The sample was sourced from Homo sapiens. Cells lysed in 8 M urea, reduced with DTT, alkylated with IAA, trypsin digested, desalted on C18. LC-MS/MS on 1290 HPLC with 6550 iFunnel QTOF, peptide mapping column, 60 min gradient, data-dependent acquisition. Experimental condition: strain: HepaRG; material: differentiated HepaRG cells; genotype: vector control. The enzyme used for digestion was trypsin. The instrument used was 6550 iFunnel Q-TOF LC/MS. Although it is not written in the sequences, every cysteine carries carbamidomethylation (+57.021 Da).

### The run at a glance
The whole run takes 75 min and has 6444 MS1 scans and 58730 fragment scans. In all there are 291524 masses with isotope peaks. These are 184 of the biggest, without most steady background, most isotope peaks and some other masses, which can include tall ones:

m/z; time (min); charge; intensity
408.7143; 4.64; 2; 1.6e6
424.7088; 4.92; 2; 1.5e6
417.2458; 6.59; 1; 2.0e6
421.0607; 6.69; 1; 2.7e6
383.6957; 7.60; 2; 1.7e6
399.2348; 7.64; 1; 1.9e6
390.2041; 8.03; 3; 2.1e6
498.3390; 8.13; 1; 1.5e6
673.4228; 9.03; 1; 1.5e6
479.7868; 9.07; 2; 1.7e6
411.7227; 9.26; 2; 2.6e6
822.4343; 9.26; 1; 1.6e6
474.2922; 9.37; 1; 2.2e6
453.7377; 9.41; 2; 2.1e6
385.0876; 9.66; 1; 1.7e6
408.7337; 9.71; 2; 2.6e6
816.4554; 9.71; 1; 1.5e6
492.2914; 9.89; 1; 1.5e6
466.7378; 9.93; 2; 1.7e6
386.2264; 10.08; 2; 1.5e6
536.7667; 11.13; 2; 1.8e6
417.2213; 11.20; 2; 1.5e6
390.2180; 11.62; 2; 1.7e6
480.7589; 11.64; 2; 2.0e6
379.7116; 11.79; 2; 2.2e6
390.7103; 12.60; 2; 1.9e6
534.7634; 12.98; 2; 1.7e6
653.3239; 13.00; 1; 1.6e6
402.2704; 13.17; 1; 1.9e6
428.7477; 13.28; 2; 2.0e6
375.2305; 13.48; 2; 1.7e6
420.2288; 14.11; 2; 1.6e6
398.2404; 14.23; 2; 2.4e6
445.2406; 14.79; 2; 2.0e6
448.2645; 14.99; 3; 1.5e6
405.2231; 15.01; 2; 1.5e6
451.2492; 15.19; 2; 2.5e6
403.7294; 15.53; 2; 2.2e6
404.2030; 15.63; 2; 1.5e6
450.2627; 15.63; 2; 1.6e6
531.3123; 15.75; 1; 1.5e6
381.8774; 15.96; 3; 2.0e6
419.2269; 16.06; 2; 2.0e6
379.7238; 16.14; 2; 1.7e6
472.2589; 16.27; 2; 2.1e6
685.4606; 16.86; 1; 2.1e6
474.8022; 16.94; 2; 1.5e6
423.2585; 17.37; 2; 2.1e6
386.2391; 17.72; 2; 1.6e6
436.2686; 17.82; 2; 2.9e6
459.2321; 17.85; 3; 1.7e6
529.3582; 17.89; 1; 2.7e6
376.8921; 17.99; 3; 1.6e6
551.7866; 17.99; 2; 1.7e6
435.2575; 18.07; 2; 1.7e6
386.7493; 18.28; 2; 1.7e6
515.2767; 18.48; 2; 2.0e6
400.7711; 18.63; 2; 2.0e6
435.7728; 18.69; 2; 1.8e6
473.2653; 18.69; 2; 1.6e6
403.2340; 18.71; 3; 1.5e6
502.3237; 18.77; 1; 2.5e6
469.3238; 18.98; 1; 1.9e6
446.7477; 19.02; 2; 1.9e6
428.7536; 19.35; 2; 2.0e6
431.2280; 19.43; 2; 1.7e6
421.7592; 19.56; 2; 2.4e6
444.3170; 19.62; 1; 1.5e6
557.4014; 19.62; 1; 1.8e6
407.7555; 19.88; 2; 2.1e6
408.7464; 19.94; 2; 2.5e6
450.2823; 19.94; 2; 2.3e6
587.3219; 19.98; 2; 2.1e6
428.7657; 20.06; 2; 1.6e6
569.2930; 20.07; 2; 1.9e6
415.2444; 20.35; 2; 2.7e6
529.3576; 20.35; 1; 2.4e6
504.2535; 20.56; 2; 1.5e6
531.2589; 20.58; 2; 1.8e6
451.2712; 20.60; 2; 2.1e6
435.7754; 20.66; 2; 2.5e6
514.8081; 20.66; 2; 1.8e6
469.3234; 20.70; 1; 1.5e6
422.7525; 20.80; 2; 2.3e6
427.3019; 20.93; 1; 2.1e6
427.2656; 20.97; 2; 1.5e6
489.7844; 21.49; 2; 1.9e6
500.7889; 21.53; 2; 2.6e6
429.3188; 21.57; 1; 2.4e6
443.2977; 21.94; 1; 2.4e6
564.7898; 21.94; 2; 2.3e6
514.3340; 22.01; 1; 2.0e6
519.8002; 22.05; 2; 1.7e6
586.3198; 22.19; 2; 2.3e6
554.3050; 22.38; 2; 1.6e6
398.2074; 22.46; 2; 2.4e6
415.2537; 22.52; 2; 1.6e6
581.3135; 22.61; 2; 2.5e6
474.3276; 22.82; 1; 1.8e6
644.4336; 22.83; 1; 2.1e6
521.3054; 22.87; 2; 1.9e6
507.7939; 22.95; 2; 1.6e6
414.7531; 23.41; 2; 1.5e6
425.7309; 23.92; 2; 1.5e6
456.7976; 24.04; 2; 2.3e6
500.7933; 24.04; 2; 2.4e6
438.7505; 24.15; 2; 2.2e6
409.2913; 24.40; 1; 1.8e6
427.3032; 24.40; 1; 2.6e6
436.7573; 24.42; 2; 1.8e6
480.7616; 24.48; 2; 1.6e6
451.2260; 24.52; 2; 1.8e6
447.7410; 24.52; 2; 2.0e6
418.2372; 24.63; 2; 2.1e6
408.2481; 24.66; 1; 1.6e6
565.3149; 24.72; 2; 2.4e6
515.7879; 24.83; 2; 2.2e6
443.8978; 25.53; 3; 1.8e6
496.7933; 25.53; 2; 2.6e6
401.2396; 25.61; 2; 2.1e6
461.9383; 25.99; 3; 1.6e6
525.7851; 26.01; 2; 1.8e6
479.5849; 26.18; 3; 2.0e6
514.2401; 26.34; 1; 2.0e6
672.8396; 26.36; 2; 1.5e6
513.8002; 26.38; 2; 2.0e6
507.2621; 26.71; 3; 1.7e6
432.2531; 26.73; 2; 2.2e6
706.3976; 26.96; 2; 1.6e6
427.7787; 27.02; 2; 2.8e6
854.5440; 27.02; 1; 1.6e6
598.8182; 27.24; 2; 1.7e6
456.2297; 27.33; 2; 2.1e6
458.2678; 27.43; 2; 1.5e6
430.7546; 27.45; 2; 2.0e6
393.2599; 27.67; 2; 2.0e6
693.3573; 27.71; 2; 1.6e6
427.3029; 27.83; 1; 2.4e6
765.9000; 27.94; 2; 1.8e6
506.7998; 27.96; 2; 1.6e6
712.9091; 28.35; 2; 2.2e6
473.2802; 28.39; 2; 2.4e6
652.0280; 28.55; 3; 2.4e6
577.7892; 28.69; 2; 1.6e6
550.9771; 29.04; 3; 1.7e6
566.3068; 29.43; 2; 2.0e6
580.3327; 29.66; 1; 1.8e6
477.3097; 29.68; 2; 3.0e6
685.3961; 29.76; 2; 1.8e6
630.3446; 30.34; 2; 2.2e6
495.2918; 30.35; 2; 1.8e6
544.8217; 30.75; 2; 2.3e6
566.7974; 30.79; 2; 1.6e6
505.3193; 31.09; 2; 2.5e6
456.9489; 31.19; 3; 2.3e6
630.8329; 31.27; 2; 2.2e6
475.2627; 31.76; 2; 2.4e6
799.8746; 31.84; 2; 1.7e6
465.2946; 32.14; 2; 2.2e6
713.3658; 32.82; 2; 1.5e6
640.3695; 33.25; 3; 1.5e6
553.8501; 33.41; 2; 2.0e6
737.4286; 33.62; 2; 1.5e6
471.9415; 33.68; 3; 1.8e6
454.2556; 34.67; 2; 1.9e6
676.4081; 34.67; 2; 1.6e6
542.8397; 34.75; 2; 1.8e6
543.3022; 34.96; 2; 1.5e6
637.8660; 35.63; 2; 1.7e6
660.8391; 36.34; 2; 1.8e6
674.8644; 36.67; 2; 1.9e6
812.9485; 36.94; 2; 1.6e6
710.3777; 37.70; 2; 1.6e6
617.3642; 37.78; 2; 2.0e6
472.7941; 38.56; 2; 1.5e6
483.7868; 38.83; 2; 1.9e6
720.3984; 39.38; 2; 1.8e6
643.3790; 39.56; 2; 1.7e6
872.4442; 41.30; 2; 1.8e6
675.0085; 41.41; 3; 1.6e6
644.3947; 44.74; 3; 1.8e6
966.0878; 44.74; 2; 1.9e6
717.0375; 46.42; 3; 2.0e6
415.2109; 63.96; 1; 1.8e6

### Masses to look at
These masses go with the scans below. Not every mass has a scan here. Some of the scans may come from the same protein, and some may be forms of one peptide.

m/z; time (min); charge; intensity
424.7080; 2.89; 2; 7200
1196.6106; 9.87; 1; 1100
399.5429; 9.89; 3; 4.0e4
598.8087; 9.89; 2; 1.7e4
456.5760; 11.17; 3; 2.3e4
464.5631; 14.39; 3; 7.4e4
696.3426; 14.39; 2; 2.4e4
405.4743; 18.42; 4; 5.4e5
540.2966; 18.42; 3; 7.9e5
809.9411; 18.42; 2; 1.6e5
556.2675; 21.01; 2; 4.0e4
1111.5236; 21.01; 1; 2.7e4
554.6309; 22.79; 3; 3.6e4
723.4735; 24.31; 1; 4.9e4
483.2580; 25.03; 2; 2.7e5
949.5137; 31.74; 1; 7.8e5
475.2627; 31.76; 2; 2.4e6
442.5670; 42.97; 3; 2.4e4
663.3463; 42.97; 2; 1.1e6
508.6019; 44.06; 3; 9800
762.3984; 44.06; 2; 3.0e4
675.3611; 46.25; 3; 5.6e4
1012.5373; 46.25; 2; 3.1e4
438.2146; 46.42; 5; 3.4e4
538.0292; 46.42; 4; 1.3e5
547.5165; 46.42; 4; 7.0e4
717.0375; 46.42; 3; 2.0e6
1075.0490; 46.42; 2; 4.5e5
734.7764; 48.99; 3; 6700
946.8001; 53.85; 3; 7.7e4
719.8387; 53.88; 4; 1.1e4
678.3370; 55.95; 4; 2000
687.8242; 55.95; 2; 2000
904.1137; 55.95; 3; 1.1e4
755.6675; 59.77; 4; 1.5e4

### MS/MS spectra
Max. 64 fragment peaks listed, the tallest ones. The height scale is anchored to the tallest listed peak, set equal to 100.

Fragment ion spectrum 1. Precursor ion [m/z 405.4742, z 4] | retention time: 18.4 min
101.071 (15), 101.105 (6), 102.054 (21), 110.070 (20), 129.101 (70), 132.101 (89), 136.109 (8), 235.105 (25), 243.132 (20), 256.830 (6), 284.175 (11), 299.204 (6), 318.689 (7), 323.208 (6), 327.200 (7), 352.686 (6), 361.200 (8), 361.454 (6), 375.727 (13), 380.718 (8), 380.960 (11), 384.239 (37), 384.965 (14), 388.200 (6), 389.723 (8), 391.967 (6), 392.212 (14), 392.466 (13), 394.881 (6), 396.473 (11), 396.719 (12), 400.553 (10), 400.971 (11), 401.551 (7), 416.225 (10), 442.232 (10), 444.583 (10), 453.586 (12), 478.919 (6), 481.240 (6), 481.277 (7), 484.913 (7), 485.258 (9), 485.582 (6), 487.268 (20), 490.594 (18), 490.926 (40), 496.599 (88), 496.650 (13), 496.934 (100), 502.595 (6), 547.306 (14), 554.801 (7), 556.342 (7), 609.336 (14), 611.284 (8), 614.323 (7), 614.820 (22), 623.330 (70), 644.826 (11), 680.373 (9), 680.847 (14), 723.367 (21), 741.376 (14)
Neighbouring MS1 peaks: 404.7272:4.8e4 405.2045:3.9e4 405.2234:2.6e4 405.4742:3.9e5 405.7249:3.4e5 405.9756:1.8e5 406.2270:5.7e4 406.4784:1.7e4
Peaks accounted for: 101.071 -> imm(Q); 101.105 -> a1; 102.054 -> imm(E); 110.070 -> imm(H); 132.101 -> y1; 243.132 -> y2-H2O; 299.204 -> b3; 318.689 -> b6-NH3(2+); 323.208 -> int(KPP); 327.200 -> b6(2+); 375.727 -> b7(2+); 400.971 -> p-H2O(4+); 453.586 -> b12(3+); 481.240 -> int(TEHI); 481.277 -> b9-H2O(2+); 496.599 -> b13(3+); 496.934 -> b13(3+) 13C; 554.801 -> b10(2+); 556.342 -> b5; 614.323 -> b11-H2O(2+); 614.820 -> b11-NH3(2+); 623.330 -> b11(2+); 723.367 -> y6-H2O; 741.376 -> y6
Call: KAVEKPPQTEHIEL
P(correct): 99%
Source protein: Liver carboxylesterase 1 (CES1, P23141)

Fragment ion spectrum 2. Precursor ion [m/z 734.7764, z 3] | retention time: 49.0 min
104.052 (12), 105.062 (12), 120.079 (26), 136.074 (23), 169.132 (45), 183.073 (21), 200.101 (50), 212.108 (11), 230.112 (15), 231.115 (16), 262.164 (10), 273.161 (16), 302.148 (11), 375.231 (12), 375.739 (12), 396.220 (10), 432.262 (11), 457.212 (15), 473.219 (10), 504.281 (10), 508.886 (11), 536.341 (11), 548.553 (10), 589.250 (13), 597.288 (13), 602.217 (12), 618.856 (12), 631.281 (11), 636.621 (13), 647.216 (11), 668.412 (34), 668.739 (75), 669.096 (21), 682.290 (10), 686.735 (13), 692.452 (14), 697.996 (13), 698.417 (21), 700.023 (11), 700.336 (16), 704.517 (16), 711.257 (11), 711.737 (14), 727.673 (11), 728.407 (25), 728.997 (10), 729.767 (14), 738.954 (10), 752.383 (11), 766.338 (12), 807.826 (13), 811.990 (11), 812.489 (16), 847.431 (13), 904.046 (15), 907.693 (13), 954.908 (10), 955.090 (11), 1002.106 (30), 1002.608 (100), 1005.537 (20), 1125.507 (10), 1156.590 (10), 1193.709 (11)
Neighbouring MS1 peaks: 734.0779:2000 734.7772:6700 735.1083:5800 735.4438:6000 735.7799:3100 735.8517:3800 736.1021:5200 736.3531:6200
Peaks accounted for: 120.079 -> imm(F); 183.073 -> b2-NH3; 200.101 -> b2; 375.231 -> y7(2+); 396.220 -> b4; 811.990 -> y15(2+); 812.489 -> y15(2+) 13C; 904.046 -> y17(2+); 1002.106 -> y19(2+)
Call: AQPVAIFLGIPFAKPPLGPLR
P(correct): 35%
Source protein: Liver carboxylesterase 1 (CES1, P23141), if the peptide is right

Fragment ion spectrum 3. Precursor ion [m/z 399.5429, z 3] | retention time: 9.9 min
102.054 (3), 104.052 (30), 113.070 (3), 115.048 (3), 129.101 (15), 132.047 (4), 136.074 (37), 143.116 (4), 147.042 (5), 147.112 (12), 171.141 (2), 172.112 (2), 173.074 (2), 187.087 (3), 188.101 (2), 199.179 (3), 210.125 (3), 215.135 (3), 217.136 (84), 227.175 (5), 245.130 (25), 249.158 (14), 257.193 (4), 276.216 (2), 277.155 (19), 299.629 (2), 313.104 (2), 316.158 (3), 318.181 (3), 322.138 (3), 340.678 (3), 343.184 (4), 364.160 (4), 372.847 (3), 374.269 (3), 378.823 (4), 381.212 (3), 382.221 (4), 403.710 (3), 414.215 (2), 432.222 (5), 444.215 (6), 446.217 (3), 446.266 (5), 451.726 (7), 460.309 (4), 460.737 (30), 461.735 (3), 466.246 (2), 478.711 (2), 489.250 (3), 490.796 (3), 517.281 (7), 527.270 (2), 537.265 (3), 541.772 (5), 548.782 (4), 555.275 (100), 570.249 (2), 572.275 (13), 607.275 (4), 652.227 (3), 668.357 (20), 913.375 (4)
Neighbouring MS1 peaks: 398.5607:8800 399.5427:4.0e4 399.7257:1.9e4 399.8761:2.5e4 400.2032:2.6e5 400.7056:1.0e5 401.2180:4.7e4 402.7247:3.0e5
Peaks accounted for: 129.101 -> y1-H2O; 136.074 -> imm(Y); 147.112 -> y1; 249.158 -> a2; 277.155 -> b2; 374.269 -> y3; 403.710 -> y7(2+); 432.222 -> y8(2+); 451.726 -> y9-H2O(2+); 460.737 -> y9(2+); 517.281 -> y10(2+); 607.275 -> b6
Call: YLGGTDDTVKK
P(correct): 99%
Source protein: Liver carboxylesterase 1 (CES1, P23141)

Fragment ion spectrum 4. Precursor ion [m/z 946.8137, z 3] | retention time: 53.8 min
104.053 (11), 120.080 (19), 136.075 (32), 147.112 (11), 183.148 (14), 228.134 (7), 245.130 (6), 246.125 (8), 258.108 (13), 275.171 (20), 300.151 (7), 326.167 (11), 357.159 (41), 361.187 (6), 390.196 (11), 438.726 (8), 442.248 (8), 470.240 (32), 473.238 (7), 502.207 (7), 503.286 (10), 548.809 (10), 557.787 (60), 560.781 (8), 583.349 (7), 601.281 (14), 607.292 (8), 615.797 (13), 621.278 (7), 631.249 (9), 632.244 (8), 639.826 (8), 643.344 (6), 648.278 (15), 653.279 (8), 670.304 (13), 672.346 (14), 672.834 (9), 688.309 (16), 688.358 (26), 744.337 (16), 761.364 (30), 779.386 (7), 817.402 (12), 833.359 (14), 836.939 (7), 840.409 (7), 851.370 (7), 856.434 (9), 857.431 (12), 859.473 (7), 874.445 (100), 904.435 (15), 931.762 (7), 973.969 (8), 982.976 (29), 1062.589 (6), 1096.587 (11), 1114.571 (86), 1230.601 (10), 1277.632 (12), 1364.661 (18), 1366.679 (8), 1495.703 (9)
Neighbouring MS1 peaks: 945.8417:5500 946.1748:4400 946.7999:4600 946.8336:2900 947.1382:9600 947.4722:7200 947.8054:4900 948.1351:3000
Peaks accounted for: 104.053 -> imm(M); 120.080 -> b2-H2O(2+); 136.075 -> imm(Y); 147.112 -> y1; 275.171 -> y2; 390.196 -> y3; 503.286 -> y4; 557.787 -> y10(2+); 688.358 -> y6; 817.402 -> y7; 904.435 -> y8; 1114.571 -> y10; 1277.632 -> y11; 1364.661 -> y12; 1495.703 -> y13
Call: KQEFGWLIPMLMSYPLSEGQLDQK
P(correct): 90%
Source protein: a variant or close relative of Liver carboxylesterase 1 (CES1, P23141)

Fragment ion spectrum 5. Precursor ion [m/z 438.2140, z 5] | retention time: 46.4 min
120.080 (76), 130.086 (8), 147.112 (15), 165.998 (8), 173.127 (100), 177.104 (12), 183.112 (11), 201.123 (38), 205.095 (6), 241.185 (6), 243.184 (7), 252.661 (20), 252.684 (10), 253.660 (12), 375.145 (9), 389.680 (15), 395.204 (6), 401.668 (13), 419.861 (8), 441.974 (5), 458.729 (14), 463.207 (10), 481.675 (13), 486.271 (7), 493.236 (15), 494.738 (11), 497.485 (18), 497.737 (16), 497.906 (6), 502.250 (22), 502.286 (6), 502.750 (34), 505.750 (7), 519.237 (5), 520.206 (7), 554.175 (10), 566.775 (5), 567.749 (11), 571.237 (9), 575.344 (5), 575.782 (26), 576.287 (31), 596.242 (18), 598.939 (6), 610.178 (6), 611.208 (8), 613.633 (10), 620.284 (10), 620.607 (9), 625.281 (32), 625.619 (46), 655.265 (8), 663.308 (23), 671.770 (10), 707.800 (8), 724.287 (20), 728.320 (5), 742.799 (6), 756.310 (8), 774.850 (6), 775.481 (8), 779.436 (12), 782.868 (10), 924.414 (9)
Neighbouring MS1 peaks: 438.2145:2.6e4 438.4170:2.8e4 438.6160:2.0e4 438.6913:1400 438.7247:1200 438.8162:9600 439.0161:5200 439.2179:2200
Peaks accounted for: nothing assigned
Call: no reliable match

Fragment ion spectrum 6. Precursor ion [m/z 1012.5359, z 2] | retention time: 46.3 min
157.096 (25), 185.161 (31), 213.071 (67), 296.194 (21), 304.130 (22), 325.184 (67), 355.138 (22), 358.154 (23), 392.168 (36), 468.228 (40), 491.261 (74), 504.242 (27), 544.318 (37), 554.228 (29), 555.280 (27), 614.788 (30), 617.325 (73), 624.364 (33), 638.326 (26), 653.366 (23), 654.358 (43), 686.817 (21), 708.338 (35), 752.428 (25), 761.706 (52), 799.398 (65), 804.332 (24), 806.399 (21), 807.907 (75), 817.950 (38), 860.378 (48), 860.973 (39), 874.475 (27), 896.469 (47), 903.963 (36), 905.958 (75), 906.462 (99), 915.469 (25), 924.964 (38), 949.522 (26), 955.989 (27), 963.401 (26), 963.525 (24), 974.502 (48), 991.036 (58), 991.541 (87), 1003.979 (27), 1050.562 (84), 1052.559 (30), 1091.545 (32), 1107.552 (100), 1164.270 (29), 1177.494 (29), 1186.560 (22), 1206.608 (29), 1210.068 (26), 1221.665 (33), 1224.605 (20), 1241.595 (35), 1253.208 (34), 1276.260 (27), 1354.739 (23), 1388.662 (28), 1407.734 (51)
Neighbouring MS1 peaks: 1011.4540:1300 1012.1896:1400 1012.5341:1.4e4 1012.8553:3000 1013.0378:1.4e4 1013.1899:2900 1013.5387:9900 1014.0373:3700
Peaks accounted for: 304.130 -> b3; 491.261 -> y4; 504.242 -> b5; 617.325 -> b6; 654.358 -> int(PLVCIA); 860.973 -> y14(2+); 903.963 -> b15(2+); 963.525 -> y8; 974.502 -> b8; 1050.562 -> y9; 1206.608 -> b10-H2O; 1221.665 -> y10; 1224.605 -> b10; 1407.734 -> y11
Call: TAMSLLWK[Carbamyl]SYPLVCIAK
P(correct): 90%
Source protein: Liver carboxylesterase 1 (CES1, P23141)

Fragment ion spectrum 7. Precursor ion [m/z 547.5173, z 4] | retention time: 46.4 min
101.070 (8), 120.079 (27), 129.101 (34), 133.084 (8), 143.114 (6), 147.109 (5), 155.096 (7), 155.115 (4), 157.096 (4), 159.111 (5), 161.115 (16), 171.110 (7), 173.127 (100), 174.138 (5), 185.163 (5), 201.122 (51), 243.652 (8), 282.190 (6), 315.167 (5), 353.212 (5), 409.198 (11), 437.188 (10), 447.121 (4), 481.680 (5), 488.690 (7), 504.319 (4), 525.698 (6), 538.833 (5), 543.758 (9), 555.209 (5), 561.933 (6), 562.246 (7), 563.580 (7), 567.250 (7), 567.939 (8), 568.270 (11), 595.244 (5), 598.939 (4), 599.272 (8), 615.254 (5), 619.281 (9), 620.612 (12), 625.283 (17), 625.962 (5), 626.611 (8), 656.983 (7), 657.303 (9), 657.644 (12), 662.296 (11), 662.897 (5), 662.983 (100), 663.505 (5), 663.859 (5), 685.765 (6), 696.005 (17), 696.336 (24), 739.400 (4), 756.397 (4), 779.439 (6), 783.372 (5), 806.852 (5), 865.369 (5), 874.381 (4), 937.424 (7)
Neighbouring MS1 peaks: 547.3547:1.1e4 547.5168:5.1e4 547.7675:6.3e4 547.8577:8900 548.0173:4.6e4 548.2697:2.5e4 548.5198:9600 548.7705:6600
Peaks accounted for: 120.079 -> imm(F); 129.101 -> y1-H2O; 171.110 -> int(IG); 173.127 -> a2; 201.122 -> b2; 353.212 -> b4-H2O; 481.680 -> b9(2+); 504.319 -> y4; 567.939 -> y15(3+); 568.270 -> y15(3+) 13C; 625.283 -> y17(3+); 662.983 -> y18(3+); 696.005 -> y19(3+); 696.336 -> y19(3+) 13C; 779.439 -> y7; 806.852 -> b15(2+); 937.424 -> y17(2+)
Call: TVIGDHGDELFSVFGAPFLK plus a potassium ion in place of a proton (+37.956 Da), site not determined
P(correct): 40%
Source protein: Liver carboxylesterase 1 (CES1, P23141), if the peptide is right

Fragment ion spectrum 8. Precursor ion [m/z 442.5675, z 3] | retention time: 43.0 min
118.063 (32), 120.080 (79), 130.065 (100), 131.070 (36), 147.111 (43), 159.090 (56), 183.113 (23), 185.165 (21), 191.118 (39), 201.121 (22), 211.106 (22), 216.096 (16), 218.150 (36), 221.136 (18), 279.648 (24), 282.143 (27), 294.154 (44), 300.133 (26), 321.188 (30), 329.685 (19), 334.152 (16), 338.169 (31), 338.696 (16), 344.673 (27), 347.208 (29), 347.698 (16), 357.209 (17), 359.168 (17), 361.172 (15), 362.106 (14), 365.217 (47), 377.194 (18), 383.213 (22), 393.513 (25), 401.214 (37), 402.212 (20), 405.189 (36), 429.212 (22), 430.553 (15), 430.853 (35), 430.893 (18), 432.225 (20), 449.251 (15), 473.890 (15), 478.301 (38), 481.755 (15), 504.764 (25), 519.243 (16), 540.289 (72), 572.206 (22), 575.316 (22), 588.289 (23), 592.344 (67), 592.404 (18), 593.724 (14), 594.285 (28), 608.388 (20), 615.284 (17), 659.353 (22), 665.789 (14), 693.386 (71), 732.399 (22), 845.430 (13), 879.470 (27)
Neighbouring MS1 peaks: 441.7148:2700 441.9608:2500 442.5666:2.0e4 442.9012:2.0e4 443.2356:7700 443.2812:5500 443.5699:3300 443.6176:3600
Peaks accounted for: 120.080 -> imm(F); 147.111 -> y1; 159.090 -> imm(W); 183.113 -> y3(2+); 201.121 -> a2; 211.106 -> b2-H2O; 218.150 -> y2; 282.143 -> b3-H2O; 347.208 -> y3-H2O; 365.217 -> y3; 405.189 -> int(AFW); 429.212 -> b4-H2O; 478.301 -> y4; 504.764 -> y8-H2O(2+); 540.289 -> y9-H2O(2+); 575.316 -> y5-NH3; 592.344 -> y5; 693.386 -> y6; 879.470 -> y7
Call: EVAFWTNLFAK
P(correct): 99%
Source protein: Liver carboxylesterase 1 (CES1, P23141)

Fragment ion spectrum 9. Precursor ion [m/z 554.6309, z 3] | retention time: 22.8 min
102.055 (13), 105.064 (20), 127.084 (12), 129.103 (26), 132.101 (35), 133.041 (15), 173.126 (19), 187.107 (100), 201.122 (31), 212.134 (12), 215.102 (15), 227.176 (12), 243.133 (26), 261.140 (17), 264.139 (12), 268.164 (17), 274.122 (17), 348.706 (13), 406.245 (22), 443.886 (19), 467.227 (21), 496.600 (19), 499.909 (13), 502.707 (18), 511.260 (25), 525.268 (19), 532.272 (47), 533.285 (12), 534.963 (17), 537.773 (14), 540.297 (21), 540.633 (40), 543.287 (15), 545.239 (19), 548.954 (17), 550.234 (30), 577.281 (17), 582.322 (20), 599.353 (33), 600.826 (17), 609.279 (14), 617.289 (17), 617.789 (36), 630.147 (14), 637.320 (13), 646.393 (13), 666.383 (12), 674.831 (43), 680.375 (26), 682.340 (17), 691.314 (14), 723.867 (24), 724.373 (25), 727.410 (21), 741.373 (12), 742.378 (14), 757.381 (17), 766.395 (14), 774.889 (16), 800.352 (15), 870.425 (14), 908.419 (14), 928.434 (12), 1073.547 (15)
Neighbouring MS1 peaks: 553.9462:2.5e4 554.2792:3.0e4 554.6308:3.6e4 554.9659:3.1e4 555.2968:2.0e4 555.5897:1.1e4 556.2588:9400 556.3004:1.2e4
Peaks accounted for: 102.055 -> imm(E); 132.101 -> y1; 243.133 -> y2-H2O; 261.140 -> y2; 348.706 -> b6(2+); 532.272 -> y9(2+); 548.954 -> p-NH3(3+); 582.322 -> b5-NH3; 599.353 -> b5; 682.340 -> y11(2+); 741.373 -> y6; 757.381 -> b13-NH3(2+)
Call: KAVEK[Carbamyl]PPQTEHIEL
P(correct): 35%
Source protein: Liver carboxylesterase 1 (CES1, P23141), if the peptide is right

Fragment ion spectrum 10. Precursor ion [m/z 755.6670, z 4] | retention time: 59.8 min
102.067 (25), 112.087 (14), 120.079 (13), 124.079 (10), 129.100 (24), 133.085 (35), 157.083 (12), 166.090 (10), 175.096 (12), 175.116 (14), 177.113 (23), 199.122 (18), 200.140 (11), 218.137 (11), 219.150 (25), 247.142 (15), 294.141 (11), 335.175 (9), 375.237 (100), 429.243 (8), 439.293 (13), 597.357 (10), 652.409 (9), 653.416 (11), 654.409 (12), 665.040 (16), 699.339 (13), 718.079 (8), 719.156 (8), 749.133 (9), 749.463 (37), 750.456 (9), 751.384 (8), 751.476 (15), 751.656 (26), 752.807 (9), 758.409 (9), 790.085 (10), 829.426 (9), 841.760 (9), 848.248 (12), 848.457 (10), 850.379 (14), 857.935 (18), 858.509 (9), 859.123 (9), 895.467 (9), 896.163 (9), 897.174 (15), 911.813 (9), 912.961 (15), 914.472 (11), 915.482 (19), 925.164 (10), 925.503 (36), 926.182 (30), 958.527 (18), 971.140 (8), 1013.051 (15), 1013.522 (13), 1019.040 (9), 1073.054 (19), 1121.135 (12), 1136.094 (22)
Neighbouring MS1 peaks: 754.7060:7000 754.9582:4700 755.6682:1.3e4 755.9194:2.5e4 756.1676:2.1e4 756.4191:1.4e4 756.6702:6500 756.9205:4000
Peaks accounted for: 112.087 -> imm(R-NH3); 120.079 -> imm(F); 175.116 -> y1; 219.150 -> a2; 247.142 -> b2; 375.237 -> y7(2+); 429.243 -> b4-H2O; 439.293 -> y8(2+); 652.409 -> y6; 653.416 -> y12(2+); 749.463 -> y7; 896.163 -> y25(3+); 925.164 -> y26(3+); 1136.094 -> b21(2+)
Call: FVSLEGFAQPVAIFLGIPFAKPPLGPLR with a calcium ion in place of two protons (+37.947 Da) (unlocalised)
P(correct): 40%
Source protein: Liver carboxylesterase 1 (CES1, P23141), if the peptide is right

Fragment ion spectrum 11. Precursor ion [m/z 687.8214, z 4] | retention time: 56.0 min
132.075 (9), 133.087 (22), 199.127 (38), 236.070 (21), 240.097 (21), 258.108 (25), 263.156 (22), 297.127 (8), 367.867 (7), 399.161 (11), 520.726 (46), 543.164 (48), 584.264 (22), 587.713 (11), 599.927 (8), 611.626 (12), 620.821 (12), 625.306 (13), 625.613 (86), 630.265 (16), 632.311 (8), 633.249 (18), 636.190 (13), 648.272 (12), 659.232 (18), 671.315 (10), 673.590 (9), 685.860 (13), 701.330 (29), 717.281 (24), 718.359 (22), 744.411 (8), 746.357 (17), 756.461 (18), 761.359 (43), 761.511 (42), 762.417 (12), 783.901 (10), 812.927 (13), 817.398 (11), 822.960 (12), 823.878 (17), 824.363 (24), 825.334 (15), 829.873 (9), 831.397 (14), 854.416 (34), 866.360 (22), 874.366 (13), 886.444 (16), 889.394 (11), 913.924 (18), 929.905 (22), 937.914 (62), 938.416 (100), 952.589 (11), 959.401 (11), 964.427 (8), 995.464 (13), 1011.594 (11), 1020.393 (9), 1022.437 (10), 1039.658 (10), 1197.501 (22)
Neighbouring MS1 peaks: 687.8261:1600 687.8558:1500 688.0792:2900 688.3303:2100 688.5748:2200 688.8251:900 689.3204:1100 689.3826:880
Peaks accounted for: 240.097 -> b2-H2O; 258.108 -> b2; 630.265 -> b5-H2O; 648.272 -> b5; 761.359 -> b6; 823.878 -> y14(2+); 889.394 -> y15(2+); 937.914 -> y16(2+); 938.416 -> y16(2+) 13C
Call: QEFGWLIPMLMSYPLSEGQLDQK with a calcium ion in place of two protons (+37.947 Da) (unlocalised)
P(correct): 40%
Source protein: a variant or close relative of Liver carboxylesterase 1 (CES1, P23141), if the peptide is right

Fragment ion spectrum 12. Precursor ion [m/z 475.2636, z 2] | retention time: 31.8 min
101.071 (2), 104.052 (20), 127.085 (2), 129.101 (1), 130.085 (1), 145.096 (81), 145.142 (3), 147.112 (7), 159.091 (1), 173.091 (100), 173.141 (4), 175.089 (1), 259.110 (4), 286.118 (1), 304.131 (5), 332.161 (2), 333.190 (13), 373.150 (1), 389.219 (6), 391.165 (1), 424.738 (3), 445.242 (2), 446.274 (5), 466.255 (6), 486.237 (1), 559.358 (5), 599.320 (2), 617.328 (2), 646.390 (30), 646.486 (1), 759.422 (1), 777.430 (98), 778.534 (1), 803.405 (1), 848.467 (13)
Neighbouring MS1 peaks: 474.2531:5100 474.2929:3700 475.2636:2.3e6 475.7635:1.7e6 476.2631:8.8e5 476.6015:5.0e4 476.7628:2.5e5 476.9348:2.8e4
Against scan 6, this peptide measures about 1074.54 Da lighter. Shared peaks include that scan's b3 and b6. Moved by the same mass: scan 6's y11 to 333.190 (y2 here).
Peaks accounted for: 104.052 -> imm(M); 129.101 -> y1-H2O; 130.085 -> y1-NH3; 145.096 -> a2; 147.112 -> y1; 159.091 -> imm(W); 173.091 -> b2; 286.118 -> b3-H2O; 304.131 -> b3; 332.161 -> int(MSL); 333.190 -> y2; 373.150 -> b4-H2O; 389.219 -> y6(2+); 391.165 -> b4; 424.738 -> y7(2+); 446.274 -> y3; 466.255 -> p-H2O(2+); 486.237 -> b5-H2O; 559.358 -> y4; 599.320 -> b6-H2O; 617.328 -> b6; 646.390 -> y5; 759.422 -> y6-H2O; 777.430 -> y6; 803.405 -> b7; 848.467 -> y7
Call: TAMSLLWK
P(correct): 99%
Source protein: Liver carboxylesterase 1 (CES1, P23141)

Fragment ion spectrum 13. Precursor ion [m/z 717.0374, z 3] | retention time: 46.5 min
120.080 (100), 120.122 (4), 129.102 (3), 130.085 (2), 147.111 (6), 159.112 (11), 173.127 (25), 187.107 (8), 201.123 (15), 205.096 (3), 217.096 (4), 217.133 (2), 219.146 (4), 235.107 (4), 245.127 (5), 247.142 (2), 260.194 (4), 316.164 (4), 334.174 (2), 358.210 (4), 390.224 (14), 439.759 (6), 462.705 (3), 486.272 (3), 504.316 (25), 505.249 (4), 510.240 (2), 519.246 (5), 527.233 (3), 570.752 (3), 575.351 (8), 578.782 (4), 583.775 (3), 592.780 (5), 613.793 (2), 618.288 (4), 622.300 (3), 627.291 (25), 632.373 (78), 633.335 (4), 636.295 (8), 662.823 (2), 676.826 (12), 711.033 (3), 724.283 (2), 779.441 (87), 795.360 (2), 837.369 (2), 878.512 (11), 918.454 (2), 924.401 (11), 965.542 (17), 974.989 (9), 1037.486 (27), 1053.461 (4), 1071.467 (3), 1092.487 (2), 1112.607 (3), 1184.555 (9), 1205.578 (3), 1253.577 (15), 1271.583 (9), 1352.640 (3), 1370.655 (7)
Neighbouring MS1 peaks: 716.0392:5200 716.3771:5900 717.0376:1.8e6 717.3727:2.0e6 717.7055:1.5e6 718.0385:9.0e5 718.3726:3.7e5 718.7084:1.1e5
Peaks accounted for: 120.080 -> imm(F); 129.102 -> y1-H2O; 130.085 -> y1-NH3; 147.111 -> y1; 159.112 -> int(SV-CO); 173.127 -> a2; 187.107 -> int(SV); 201.123 -> b2; 205.096 -> int(FG); 217.096 -> int(FS-H2O); 217.133 -> int(PF-CO); 219.146 -> int(VF-CO); 235.107 -> int(FS); 245.127 -> int(PF); 247.142 -> int(VF); 260.194 -> y2; 316.164 -> int(APF); 334.174 -> int(FSV); 358.210 -> int(PFL); 390.224 -> y7(2+); 439.759 -> y8(2+); 462.705 -> b9(2+); 504.316 -> y4; 510.240 -> b10-H2O(2+); 519.246 -> b10(2+); 575.351 -> y5; 583.775 -> b11-H2O(2+); 592.780 -> b11(2+); 627.291 -> b12-H2O(2+); 632.373 -> y6; 636.295 -> b12(2+); 676.826 -> b13-H2O(2+); 711.033 -> p-H2O(3+); 779.441 -> y7; 795.360 -> b8; 878.512 -> y8; 918.454 -> y17(2+); 924.401 -> b9; 965.542 -> y9; 974.989 -> y18(2+); 1037.486 -> b10; 1112.607 -> y10; 1184.555 -> b11; 1253.577 -> b12-H2O; 1271.583 -> b12; 1352.640 -> b13-H2O; 1370.655 -> b13
Call: TVIGDHGDELFSVFGAPFLK
P(correct): 99%
Source protein: Liver carboxylesterase 1 (CES1, P23141)

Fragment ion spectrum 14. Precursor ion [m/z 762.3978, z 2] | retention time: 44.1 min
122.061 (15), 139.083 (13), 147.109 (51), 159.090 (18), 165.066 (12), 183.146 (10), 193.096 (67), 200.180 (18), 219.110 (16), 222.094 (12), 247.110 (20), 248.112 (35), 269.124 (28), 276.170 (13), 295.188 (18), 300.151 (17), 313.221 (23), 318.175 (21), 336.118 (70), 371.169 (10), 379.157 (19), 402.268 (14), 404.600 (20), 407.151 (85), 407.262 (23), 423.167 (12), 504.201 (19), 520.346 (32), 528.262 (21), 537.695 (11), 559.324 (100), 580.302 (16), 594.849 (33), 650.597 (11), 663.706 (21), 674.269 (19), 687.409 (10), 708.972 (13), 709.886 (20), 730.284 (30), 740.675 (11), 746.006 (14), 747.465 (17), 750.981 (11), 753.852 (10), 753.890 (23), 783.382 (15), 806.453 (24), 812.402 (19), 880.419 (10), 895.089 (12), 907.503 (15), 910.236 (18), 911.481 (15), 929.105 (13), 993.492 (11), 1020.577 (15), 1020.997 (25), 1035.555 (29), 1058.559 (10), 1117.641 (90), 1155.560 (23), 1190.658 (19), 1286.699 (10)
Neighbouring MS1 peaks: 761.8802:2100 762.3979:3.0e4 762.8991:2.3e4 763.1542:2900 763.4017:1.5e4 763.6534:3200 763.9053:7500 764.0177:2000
Peaks accounted for: 147.109 -> y1; 193.096 -> a2; 276.170 -> y2-H2O; 336.118 -> b3; 379.157 -> a4; 407.151 -> b4; 407.262 -> y3; 504.201 -> b5; 520.346 -> y4; 559.324 -> y9(2+); 594.849 -> y10(2+); 747.465 -> y6; 753.890 -> p-NH3(2+); 907.503 -> y7; 1020.577 -> y8; 1117.641 -> y9; 1286.699 -> y11-NH3
Call: GYDAPLCNLLLFK
P(correct): 99%
Source protein: Long-chain-fatty-acid--CoA ligase 4 (ACSL4, O60488)

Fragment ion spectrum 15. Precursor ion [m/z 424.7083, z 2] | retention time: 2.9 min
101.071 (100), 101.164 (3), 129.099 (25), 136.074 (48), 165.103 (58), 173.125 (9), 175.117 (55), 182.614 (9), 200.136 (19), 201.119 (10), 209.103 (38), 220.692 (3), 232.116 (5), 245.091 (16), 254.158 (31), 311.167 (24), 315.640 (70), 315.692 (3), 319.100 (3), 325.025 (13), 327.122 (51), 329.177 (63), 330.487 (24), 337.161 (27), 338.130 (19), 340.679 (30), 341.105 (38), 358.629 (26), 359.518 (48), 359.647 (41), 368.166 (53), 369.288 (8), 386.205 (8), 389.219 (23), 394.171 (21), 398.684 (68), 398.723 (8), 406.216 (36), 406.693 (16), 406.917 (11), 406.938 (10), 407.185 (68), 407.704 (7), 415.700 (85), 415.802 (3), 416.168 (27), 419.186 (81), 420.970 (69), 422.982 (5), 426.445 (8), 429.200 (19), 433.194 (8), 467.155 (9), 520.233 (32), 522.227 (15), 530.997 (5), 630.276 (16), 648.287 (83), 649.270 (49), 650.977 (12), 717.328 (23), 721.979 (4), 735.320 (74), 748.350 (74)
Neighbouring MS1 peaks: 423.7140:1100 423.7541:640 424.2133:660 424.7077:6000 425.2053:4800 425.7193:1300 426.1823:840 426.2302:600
Peaks accounted for: 173.125 -> a2; 175.117 -> y1; 201.119 -> b2; 311.167 -> b3-H2O; 315.640 -> y5-H2O(2+); 329.177 -> b3; 359.647 -> y6-NH3(2+); 368.166 -> y6(2+); 415.700 -> p-H2O(2+); 419.186 -> y3; 520.233 -> y4; 630.276 -> y5-H2O; 648.287 -> y5; 735.320 -> y6
Call: LSQTEDR
P(correct): 99%
Source protein: Disks large homolog 1 (DLG1, Q12959)

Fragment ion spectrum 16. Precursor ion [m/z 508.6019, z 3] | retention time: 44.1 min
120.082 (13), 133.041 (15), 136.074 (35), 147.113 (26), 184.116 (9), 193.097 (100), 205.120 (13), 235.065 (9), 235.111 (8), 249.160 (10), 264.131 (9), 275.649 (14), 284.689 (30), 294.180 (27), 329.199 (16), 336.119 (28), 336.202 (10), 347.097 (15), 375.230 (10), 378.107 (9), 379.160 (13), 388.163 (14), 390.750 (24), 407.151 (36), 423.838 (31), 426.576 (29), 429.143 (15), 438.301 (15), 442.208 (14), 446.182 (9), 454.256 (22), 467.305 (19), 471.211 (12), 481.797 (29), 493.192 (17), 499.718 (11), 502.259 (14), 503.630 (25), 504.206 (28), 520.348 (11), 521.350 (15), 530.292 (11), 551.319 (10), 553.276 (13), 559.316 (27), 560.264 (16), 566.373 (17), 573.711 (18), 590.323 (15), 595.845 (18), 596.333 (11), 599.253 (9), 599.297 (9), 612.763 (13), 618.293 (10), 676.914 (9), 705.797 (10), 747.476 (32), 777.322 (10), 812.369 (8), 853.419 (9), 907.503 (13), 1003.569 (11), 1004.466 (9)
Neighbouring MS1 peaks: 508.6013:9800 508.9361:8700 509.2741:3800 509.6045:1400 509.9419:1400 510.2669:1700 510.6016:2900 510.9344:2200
The same neutral mass as scan 14, at another charge and at about the same time. Recurring here: that scan's b3, b4, b5, y1, y4, y6, y7 and y9(2+).
Peaks accounted for: 120.082 -> imm(F); 133.041 -> imm(C(cam)); 136.074 -> imm(Y); 147.113 -> y1; 193.097 -> a2; 294.180 -> y2; 336.119 -> b3; 379.160 -> a4; 388.163 -> int(LCN); 407.151 -> b4; 442.208 -> int(APLC); 454.256 -> y7(2+); 504.206 -> b5; 520.348 -> y4; 559.316 -> y9(2+); 747.476 -> y6; 777.322 -> b7; 907.503 -> y7; 1003.569 -> y8-NH3
Call: GYDAPLCNLLLFK
P(correct): 99%
Source protein: Long-chain-fatty-acid--CoA ligase 4 (ACSL4, O60488)

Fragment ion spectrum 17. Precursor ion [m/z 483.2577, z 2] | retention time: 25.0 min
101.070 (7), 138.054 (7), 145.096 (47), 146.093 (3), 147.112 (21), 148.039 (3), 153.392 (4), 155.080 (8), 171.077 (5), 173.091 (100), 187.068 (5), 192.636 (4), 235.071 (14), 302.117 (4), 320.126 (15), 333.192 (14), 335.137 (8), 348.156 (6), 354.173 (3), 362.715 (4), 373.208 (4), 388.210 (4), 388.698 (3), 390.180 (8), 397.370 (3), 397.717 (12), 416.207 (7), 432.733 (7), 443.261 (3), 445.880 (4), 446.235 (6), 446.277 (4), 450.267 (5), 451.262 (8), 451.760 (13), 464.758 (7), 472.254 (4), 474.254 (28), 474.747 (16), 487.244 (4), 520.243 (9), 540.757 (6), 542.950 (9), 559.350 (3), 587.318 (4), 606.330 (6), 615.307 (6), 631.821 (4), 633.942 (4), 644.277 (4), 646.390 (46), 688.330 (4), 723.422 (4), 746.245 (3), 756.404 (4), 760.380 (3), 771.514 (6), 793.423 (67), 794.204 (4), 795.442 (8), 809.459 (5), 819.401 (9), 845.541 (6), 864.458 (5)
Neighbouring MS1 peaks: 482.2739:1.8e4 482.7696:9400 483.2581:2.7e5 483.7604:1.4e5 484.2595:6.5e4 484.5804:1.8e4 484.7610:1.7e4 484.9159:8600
Compared with scan 12, the neutral mass is about 15.99 Da heavier. Shared peaks include scan 12's b2, y1, y2, y3, y4 and y5. Shifted by that mass, divided by the ion's charge: scan 12's b3 to 320.126, b7 to 819.401, y6 to 793.423, y7 to 864.458, y7(2+) to 432.733.
Peaks accounted for: 145.096 -> a2; 147.112 -> y1; 155.080 -> b2-H2O; 173.091 -> b2; 235.071 -> int(M[Oxidation]S); 302.117 -> b3-H2O; 320.126 -> b3; 333.192 -> y2; 348.156 -> int(M[Oxidation]SL); 388.210 -> y6-H2O(2+); 388.698 -> y6-NH3(2+); 432.733 -> y7(2+); 446.277 -> y3; 474.254 -> p-H2O(2+); 474.747 -> p-NH3(2+); 520.243 -> b5; 559.350 -> y4; 615.307 -> b6-H2O; 646.390 -> y5; 793.423 -> y6; 819.401 -> b7; 864.458 -> y7
Call: TAM[Oxidation]SLLWK
P(correct): 99%
Source protein: Liver carboxylesterase 1 (CES1, P23141)

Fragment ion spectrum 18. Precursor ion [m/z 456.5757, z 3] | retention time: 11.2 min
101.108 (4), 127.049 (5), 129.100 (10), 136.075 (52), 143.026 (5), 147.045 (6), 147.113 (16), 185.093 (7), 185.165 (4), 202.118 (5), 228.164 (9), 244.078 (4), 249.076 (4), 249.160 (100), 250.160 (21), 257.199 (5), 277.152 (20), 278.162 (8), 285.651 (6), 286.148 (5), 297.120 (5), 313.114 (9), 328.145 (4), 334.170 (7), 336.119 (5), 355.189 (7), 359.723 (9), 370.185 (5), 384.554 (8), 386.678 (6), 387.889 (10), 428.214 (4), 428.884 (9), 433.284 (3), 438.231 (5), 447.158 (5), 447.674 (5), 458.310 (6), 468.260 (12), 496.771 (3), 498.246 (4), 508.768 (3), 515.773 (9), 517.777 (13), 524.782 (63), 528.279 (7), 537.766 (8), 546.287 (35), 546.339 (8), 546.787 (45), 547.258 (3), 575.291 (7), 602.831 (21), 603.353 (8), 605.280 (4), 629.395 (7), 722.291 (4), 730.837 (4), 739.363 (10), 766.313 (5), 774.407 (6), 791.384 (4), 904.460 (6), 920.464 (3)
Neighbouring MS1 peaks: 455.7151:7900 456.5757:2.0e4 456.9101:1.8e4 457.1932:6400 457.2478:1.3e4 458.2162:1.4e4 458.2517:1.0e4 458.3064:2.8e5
Relative to scan 3, the neutral mass is about 171.10 Da heavier. The peaks in common include that scan's b2 and y1. Moved by the same mass, divided by the ion's charge: that scan's y8(2+) to 517.777 (y9(2+) here), y9(2+) to 546.287 (y10(2+) here), y10(2+) to 602.831 (y11(2+) here).
Peaks accounted for: 101.108 -> imm(K); 136.075 -> imm(Y); 147.113 -> y1; 249.160 -> a2; 277.152 -> b2; 334.170 -> b3; 508.768 -> y9-H2O(2+); 517.777 -> y9(2+); 537.766 -> y10-NH3(2+); 546.287 -> y10(2+); 546.787 -> y10(2+) 13C; 547.258 -> b10(2+); 602.831 -> y11(2+); 629.395 -> y5-NH3; 722.291 -> b7
Call: YLGGTDDTVK[Carbamyl]KK
P(correct): 65%
Close rivals: YLGGTDDTVKK[Carbamyl]K (prob. 15%)
The site of the modification is ambiguous.
Source protein: Liver carboxylesterase 1 (CES1, P23141), if the peptide is right

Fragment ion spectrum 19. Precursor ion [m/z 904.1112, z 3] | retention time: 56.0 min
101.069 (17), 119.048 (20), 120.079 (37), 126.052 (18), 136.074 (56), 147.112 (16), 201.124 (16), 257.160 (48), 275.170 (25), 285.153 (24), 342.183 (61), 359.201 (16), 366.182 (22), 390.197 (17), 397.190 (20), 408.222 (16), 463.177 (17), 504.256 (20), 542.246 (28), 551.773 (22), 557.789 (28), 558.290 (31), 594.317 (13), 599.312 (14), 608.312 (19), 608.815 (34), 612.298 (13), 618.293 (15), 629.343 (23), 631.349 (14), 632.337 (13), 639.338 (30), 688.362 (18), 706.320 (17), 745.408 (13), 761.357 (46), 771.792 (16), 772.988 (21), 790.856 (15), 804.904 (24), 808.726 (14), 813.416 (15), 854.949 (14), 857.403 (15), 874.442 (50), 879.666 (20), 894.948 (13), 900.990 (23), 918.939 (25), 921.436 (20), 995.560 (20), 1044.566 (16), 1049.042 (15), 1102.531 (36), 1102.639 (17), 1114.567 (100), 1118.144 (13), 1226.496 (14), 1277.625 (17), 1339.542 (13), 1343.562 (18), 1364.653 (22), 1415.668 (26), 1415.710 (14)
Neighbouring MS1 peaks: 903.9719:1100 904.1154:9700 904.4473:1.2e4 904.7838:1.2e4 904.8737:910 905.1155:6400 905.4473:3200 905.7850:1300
Compared with scan 4, the neutral mass is about 128.11 Da lighter. Shared peaks include that scan's y1, y2, y3, y6, y10, y10(2+), y11 and y12.
Peaks accounted for: 101.069 -> a1; 120.079 -> imm(F); 136.074 -> imm(Y); 147.112 -> y1; 257.160 -> y2-H2O; 275.170 -> y2; 342.183 -> int(IPM); 390.197 -> y3; 504.256 -> int(FGWL); 557.789 -> y10(2+); 558.290 -> y10(2+) 13C; 612.298 -> int(PLSEGQ); 688.362 -> y6; 761.357 -> b6; 804.904 -> y14(2+); 857.403 -> b7-NH3; 874.442 -> b7; 918.939 -> y16(2+); 1102.531 -> b9; 1114.567 -> y10; 1277.625 -> y11; 1364.653 -> y12; 1415.668 -> b12-H2O
Call: QEFGWLIPMLMSYPLSEGQLDQK
P(correct): 99%
Source protein: a variant or close relative of Liver carboxylesterase 1 (CES1, P23141)

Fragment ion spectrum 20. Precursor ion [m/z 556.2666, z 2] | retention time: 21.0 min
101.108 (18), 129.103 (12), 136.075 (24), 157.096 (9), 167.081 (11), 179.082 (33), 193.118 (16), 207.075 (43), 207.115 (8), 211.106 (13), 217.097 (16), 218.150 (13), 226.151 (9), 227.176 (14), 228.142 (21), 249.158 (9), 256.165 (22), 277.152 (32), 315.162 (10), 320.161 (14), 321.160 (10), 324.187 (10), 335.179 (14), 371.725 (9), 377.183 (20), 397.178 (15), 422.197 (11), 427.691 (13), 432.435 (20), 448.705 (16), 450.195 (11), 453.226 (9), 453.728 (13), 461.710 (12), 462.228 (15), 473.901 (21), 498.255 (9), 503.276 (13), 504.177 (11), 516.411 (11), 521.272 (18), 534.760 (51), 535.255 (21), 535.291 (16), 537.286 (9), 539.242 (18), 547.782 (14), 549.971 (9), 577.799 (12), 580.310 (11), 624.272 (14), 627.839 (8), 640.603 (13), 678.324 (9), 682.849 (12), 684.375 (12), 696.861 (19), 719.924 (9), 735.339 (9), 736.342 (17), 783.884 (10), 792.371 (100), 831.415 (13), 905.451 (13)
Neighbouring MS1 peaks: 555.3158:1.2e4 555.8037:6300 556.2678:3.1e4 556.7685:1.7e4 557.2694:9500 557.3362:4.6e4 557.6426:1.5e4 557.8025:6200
Peaks accounted for: 101.108 -> imm(K); 129.103 -> y1-H2O; 136.075 -> imm(Y); 179.082 -> a1; 207.075 -> b1; 320.161 -> b2; 377.183 -> b3; 453.226 -> y9(2+); 535.255 -> b5; 678.324 -> y6; 735.339 -> y7; 792.371 -> y8; 905.451 -> y9
Call: [Carbamyl]-YLGGTDDTVK
P(correct): 90%
Source protein: Liver carboxylesterase 1 (CES1, P23141)

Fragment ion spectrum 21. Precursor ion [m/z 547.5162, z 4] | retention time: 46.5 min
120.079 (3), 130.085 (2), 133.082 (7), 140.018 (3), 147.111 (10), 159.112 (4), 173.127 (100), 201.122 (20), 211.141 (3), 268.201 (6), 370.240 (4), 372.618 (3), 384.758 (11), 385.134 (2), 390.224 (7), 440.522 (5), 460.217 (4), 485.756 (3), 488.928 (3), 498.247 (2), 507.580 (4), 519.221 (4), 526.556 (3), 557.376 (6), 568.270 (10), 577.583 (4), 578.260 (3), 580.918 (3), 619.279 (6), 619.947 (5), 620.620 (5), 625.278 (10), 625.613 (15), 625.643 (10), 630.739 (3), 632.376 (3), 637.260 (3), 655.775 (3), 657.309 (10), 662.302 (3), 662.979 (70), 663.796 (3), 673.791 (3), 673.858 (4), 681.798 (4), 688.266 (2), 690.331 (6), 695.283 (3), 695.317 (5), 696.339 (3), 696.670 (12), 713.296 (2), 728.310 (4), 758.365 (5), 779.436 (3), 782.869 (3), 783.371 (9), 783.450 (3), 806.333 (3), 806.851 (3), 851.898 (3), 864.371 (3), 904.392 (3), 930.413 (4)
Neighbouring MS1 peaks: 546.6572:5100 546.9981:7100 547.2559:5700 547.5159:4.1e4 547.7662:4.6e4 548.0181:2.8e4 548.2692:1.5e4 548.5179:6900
Peaks accounted for: nothing assigned
Call: not identified

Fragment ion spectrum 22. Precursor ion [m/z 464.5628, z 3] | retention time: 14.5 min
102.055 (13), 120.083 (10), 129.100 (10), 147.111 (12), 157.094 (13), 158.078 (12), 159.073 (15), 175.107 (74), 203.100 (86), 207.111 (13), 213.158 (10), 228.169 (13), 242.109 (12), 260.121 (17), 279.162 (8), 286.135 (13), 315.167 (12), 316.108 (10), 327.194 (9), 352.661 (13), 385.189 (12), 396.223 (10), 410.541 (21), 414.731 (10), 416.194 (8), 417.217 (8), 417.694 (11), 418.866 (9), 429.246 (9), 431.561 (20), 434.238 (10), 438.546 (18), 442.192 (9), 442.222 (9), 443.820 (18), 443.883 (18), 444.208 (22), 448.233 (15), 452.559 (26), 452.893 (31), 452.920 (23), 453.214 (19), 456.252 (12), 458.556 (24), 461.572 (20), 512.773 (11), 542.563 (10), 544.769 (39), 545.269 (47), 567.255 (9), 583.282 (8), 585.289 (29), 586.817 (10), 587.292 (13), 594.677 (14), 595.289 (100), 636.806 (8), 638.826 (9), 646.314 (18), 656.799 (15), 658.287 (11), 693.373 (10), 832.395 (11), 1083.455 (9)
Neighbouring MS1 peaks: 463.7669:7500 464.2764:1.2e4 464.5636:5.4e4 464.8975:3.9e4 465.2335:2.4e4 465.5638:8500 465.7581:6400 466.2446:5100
Peaks accounted for: 175.107 -> a2; 203.100 -> b2; 260.121 -> int(TSA); 286.135 -> b3-H2O; 416.194 -> y6(2+); 417.217 -> int(AVM[Oxidation]V); 444.208 -> b5-H2O; 448.233 -> y3; 458.556 -> p-H2O(3+); 544.769 -> y9(2+); 545.269 -> y9(2+) 13C; 585.289 -> y4; 595.289 -> y10(2+); 636.806 -> y11-H2O(2+)
Call: TTTSAVM[Oxidation]VHCLR
P(correct): 90%
Source protein: Liver carboxylesterase 1 (CES1, P23141)

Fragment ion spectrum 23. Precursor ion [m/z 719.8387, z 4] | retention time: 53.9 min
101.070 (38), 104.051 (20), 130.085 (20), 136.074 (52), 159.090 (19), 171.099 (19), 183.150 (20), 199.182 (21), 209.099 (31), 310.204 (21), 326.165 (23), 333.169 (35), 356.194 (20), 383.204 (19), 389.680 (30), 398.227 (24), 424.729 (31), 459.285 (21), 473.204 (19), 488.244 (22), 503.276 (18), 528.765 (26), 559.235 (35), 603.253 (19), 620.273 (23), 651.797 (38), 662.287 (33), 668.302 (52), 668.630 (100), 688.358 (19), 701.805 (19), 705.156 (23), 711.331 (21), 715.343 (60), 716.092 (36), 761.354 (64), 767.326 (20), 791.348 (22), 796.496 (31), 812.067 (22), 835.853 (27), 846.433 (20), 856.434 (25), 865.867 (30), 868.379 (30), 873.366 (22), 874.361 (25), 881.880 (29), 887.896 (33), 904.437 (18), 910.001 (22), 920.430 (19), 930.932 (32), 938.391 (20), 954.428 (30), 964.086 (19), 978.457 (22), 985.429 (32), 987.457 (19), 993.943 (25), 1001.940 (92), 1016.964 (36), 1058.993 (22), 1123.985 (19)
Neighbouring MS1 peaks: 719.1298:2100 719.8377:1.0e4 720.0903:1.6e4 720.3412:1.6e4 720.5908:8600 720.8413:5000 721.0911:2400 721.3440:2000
Peaks accounted for: 101.070 -> a1; 104.051 -> imm(M); 130.085 -> y1-NH3; 136.074 -> imm(Y); 159.090 -> imm(W); 503.276 -> y4; 688.358 -> y6; 701.805 -> y12(2+); 761.354 -> b6; 767.326 -> y13(2+); 887.896 -> y15(2+); 1001.940 -> y17(2+)
Call: QEFGWLIPMQLMSYPLSEGQLDQK with a potassium ion in place of a proton (+37.956 Da) (unlocalised)
P(correct): 40%
Source protein: Liver carboxylesterase 1 (CES1, P23141), if the peptide is right

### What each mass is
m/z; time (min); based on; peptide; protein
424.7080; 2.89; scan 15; LSQTEDR; DLG1
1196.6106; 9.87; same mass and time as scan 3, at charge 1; YLGGTDDTVKK; CES1
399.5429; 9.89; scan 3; YLGGTDDTVKK; CES1
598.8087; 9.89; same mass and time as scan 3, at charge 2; YLGGTDDTVKK; CES1
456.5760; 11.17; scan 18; YLGGTDDTVK[Carbamyl]KK (uncertain); CES1, if the peptide is right
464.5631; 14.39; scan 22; TTTSAVM[Oxidation]VHCLR; CES1
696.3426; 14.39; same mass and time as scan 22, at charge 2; TTTSAVM[Oxidation]VHCLR; CES1
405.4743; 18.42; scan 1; KAVEKPPQTEHIEL; CES1
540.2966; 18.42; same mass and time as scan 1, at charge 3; KAVEKPPQTEHIEL; CES1
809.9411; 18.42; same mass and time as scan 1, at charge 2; KAVEKPPQTEHIEL; CES1
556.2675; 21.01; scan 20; [Carbamyl]-YLGGTDDTVK; CES1
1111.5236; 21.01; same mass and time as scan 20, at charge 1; [Carbamyl]-YLGGTDDTVK; CES1
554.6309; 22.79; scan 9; KAVEK[Carbamyl]PPQTEHIEL (only a guess); CES1, if the peptide is right
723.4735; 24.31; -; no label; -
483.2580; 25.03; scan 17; TAM[Oxidation]SLLWK; CES1
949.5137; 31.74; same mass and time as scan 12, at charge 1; TAMSLLWK; CES1
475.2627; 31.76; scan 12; TAMSLLWK; CES1
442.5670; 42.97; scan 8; EVAFWTNLFAK; CES1
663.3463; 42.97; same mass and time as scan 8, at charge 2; EVAFWTNLFAK; CES1
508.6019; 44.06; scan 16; GYDAPLCNLLLFK; ACSL4
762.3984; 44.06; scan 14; GYDAPLCNLLLFK; ACSL4
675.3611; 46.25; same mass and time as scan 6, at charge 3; TAMSLLWK[Carbamyl]SYPLVCIAK; CES1
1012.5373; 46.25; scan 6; TAMSLLWK[Carbamyl]SYPLVCIAK; CES1
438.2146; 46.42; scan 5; no label; -
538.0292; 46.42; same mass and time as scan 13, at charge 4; TVIGDHGDELFSVFGAPFLK; CES1
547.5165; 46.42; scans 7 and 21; TVIGDHGDELFSVFGAPFLK and a potassium ion in place of a proton (+37.956 Da), position not fixed by the fragments (only a guess); CES1, if the peptide is right
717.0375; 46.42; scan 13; TVIGDHGDELFSVFGAPFLK; CES1
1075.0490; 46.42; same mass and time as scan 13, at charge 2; TVIGDHGDELFSVFGAPFLK; CES1
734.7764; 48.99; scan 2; AQPVAIFLGIPFAKPPLGPLR (only a guess); CES1, if the peptide is right
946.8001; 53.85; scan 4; KQEFGWLIPMLMSYPLSEGQLDQK; a variant or close relative of CES1
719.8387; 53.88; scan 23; QEFGWLIPMQLMSYPLSEGQLDQK and a potassium ion in place of a proton (+37.956 Da), position not fixed by the fragments (only a guess); CES1, if the peptide is right
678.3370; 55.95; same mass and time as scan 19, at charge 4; QEFGWLIPMLMSYPLSEGQLDQK; a variant or close relative of CES1
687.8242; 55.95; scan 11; QEFGWLIPMLMSYPLSEGQLDQK with a calcium ion in place of two protons (+37.947 Da) (unlocalised) (only a guess); a variant or close relative of CES1, if the peptide is right
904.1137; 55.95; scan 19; QEFGWLIPMLMSYPLSEGQLDQK; a variant or close relative of CES1
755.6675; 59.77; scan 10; FVSLEGFAQPVAIFLGIPFAKPPLGPLR with a calcium ion in place of two protons (+37.947 Da) (unlocalised) (only a guess); CES1, if the peptide is right

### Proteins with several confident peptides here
- Scans 1, 3, 4, 6, 8, 12, 13, 17, 19, 20 and 22: 10 peptides of Liver carboxylesterase 1 (CES1, P23141) or of its close relatives. Scans 2, 7, 9, 10, 11, 18 and 23 may belong here too.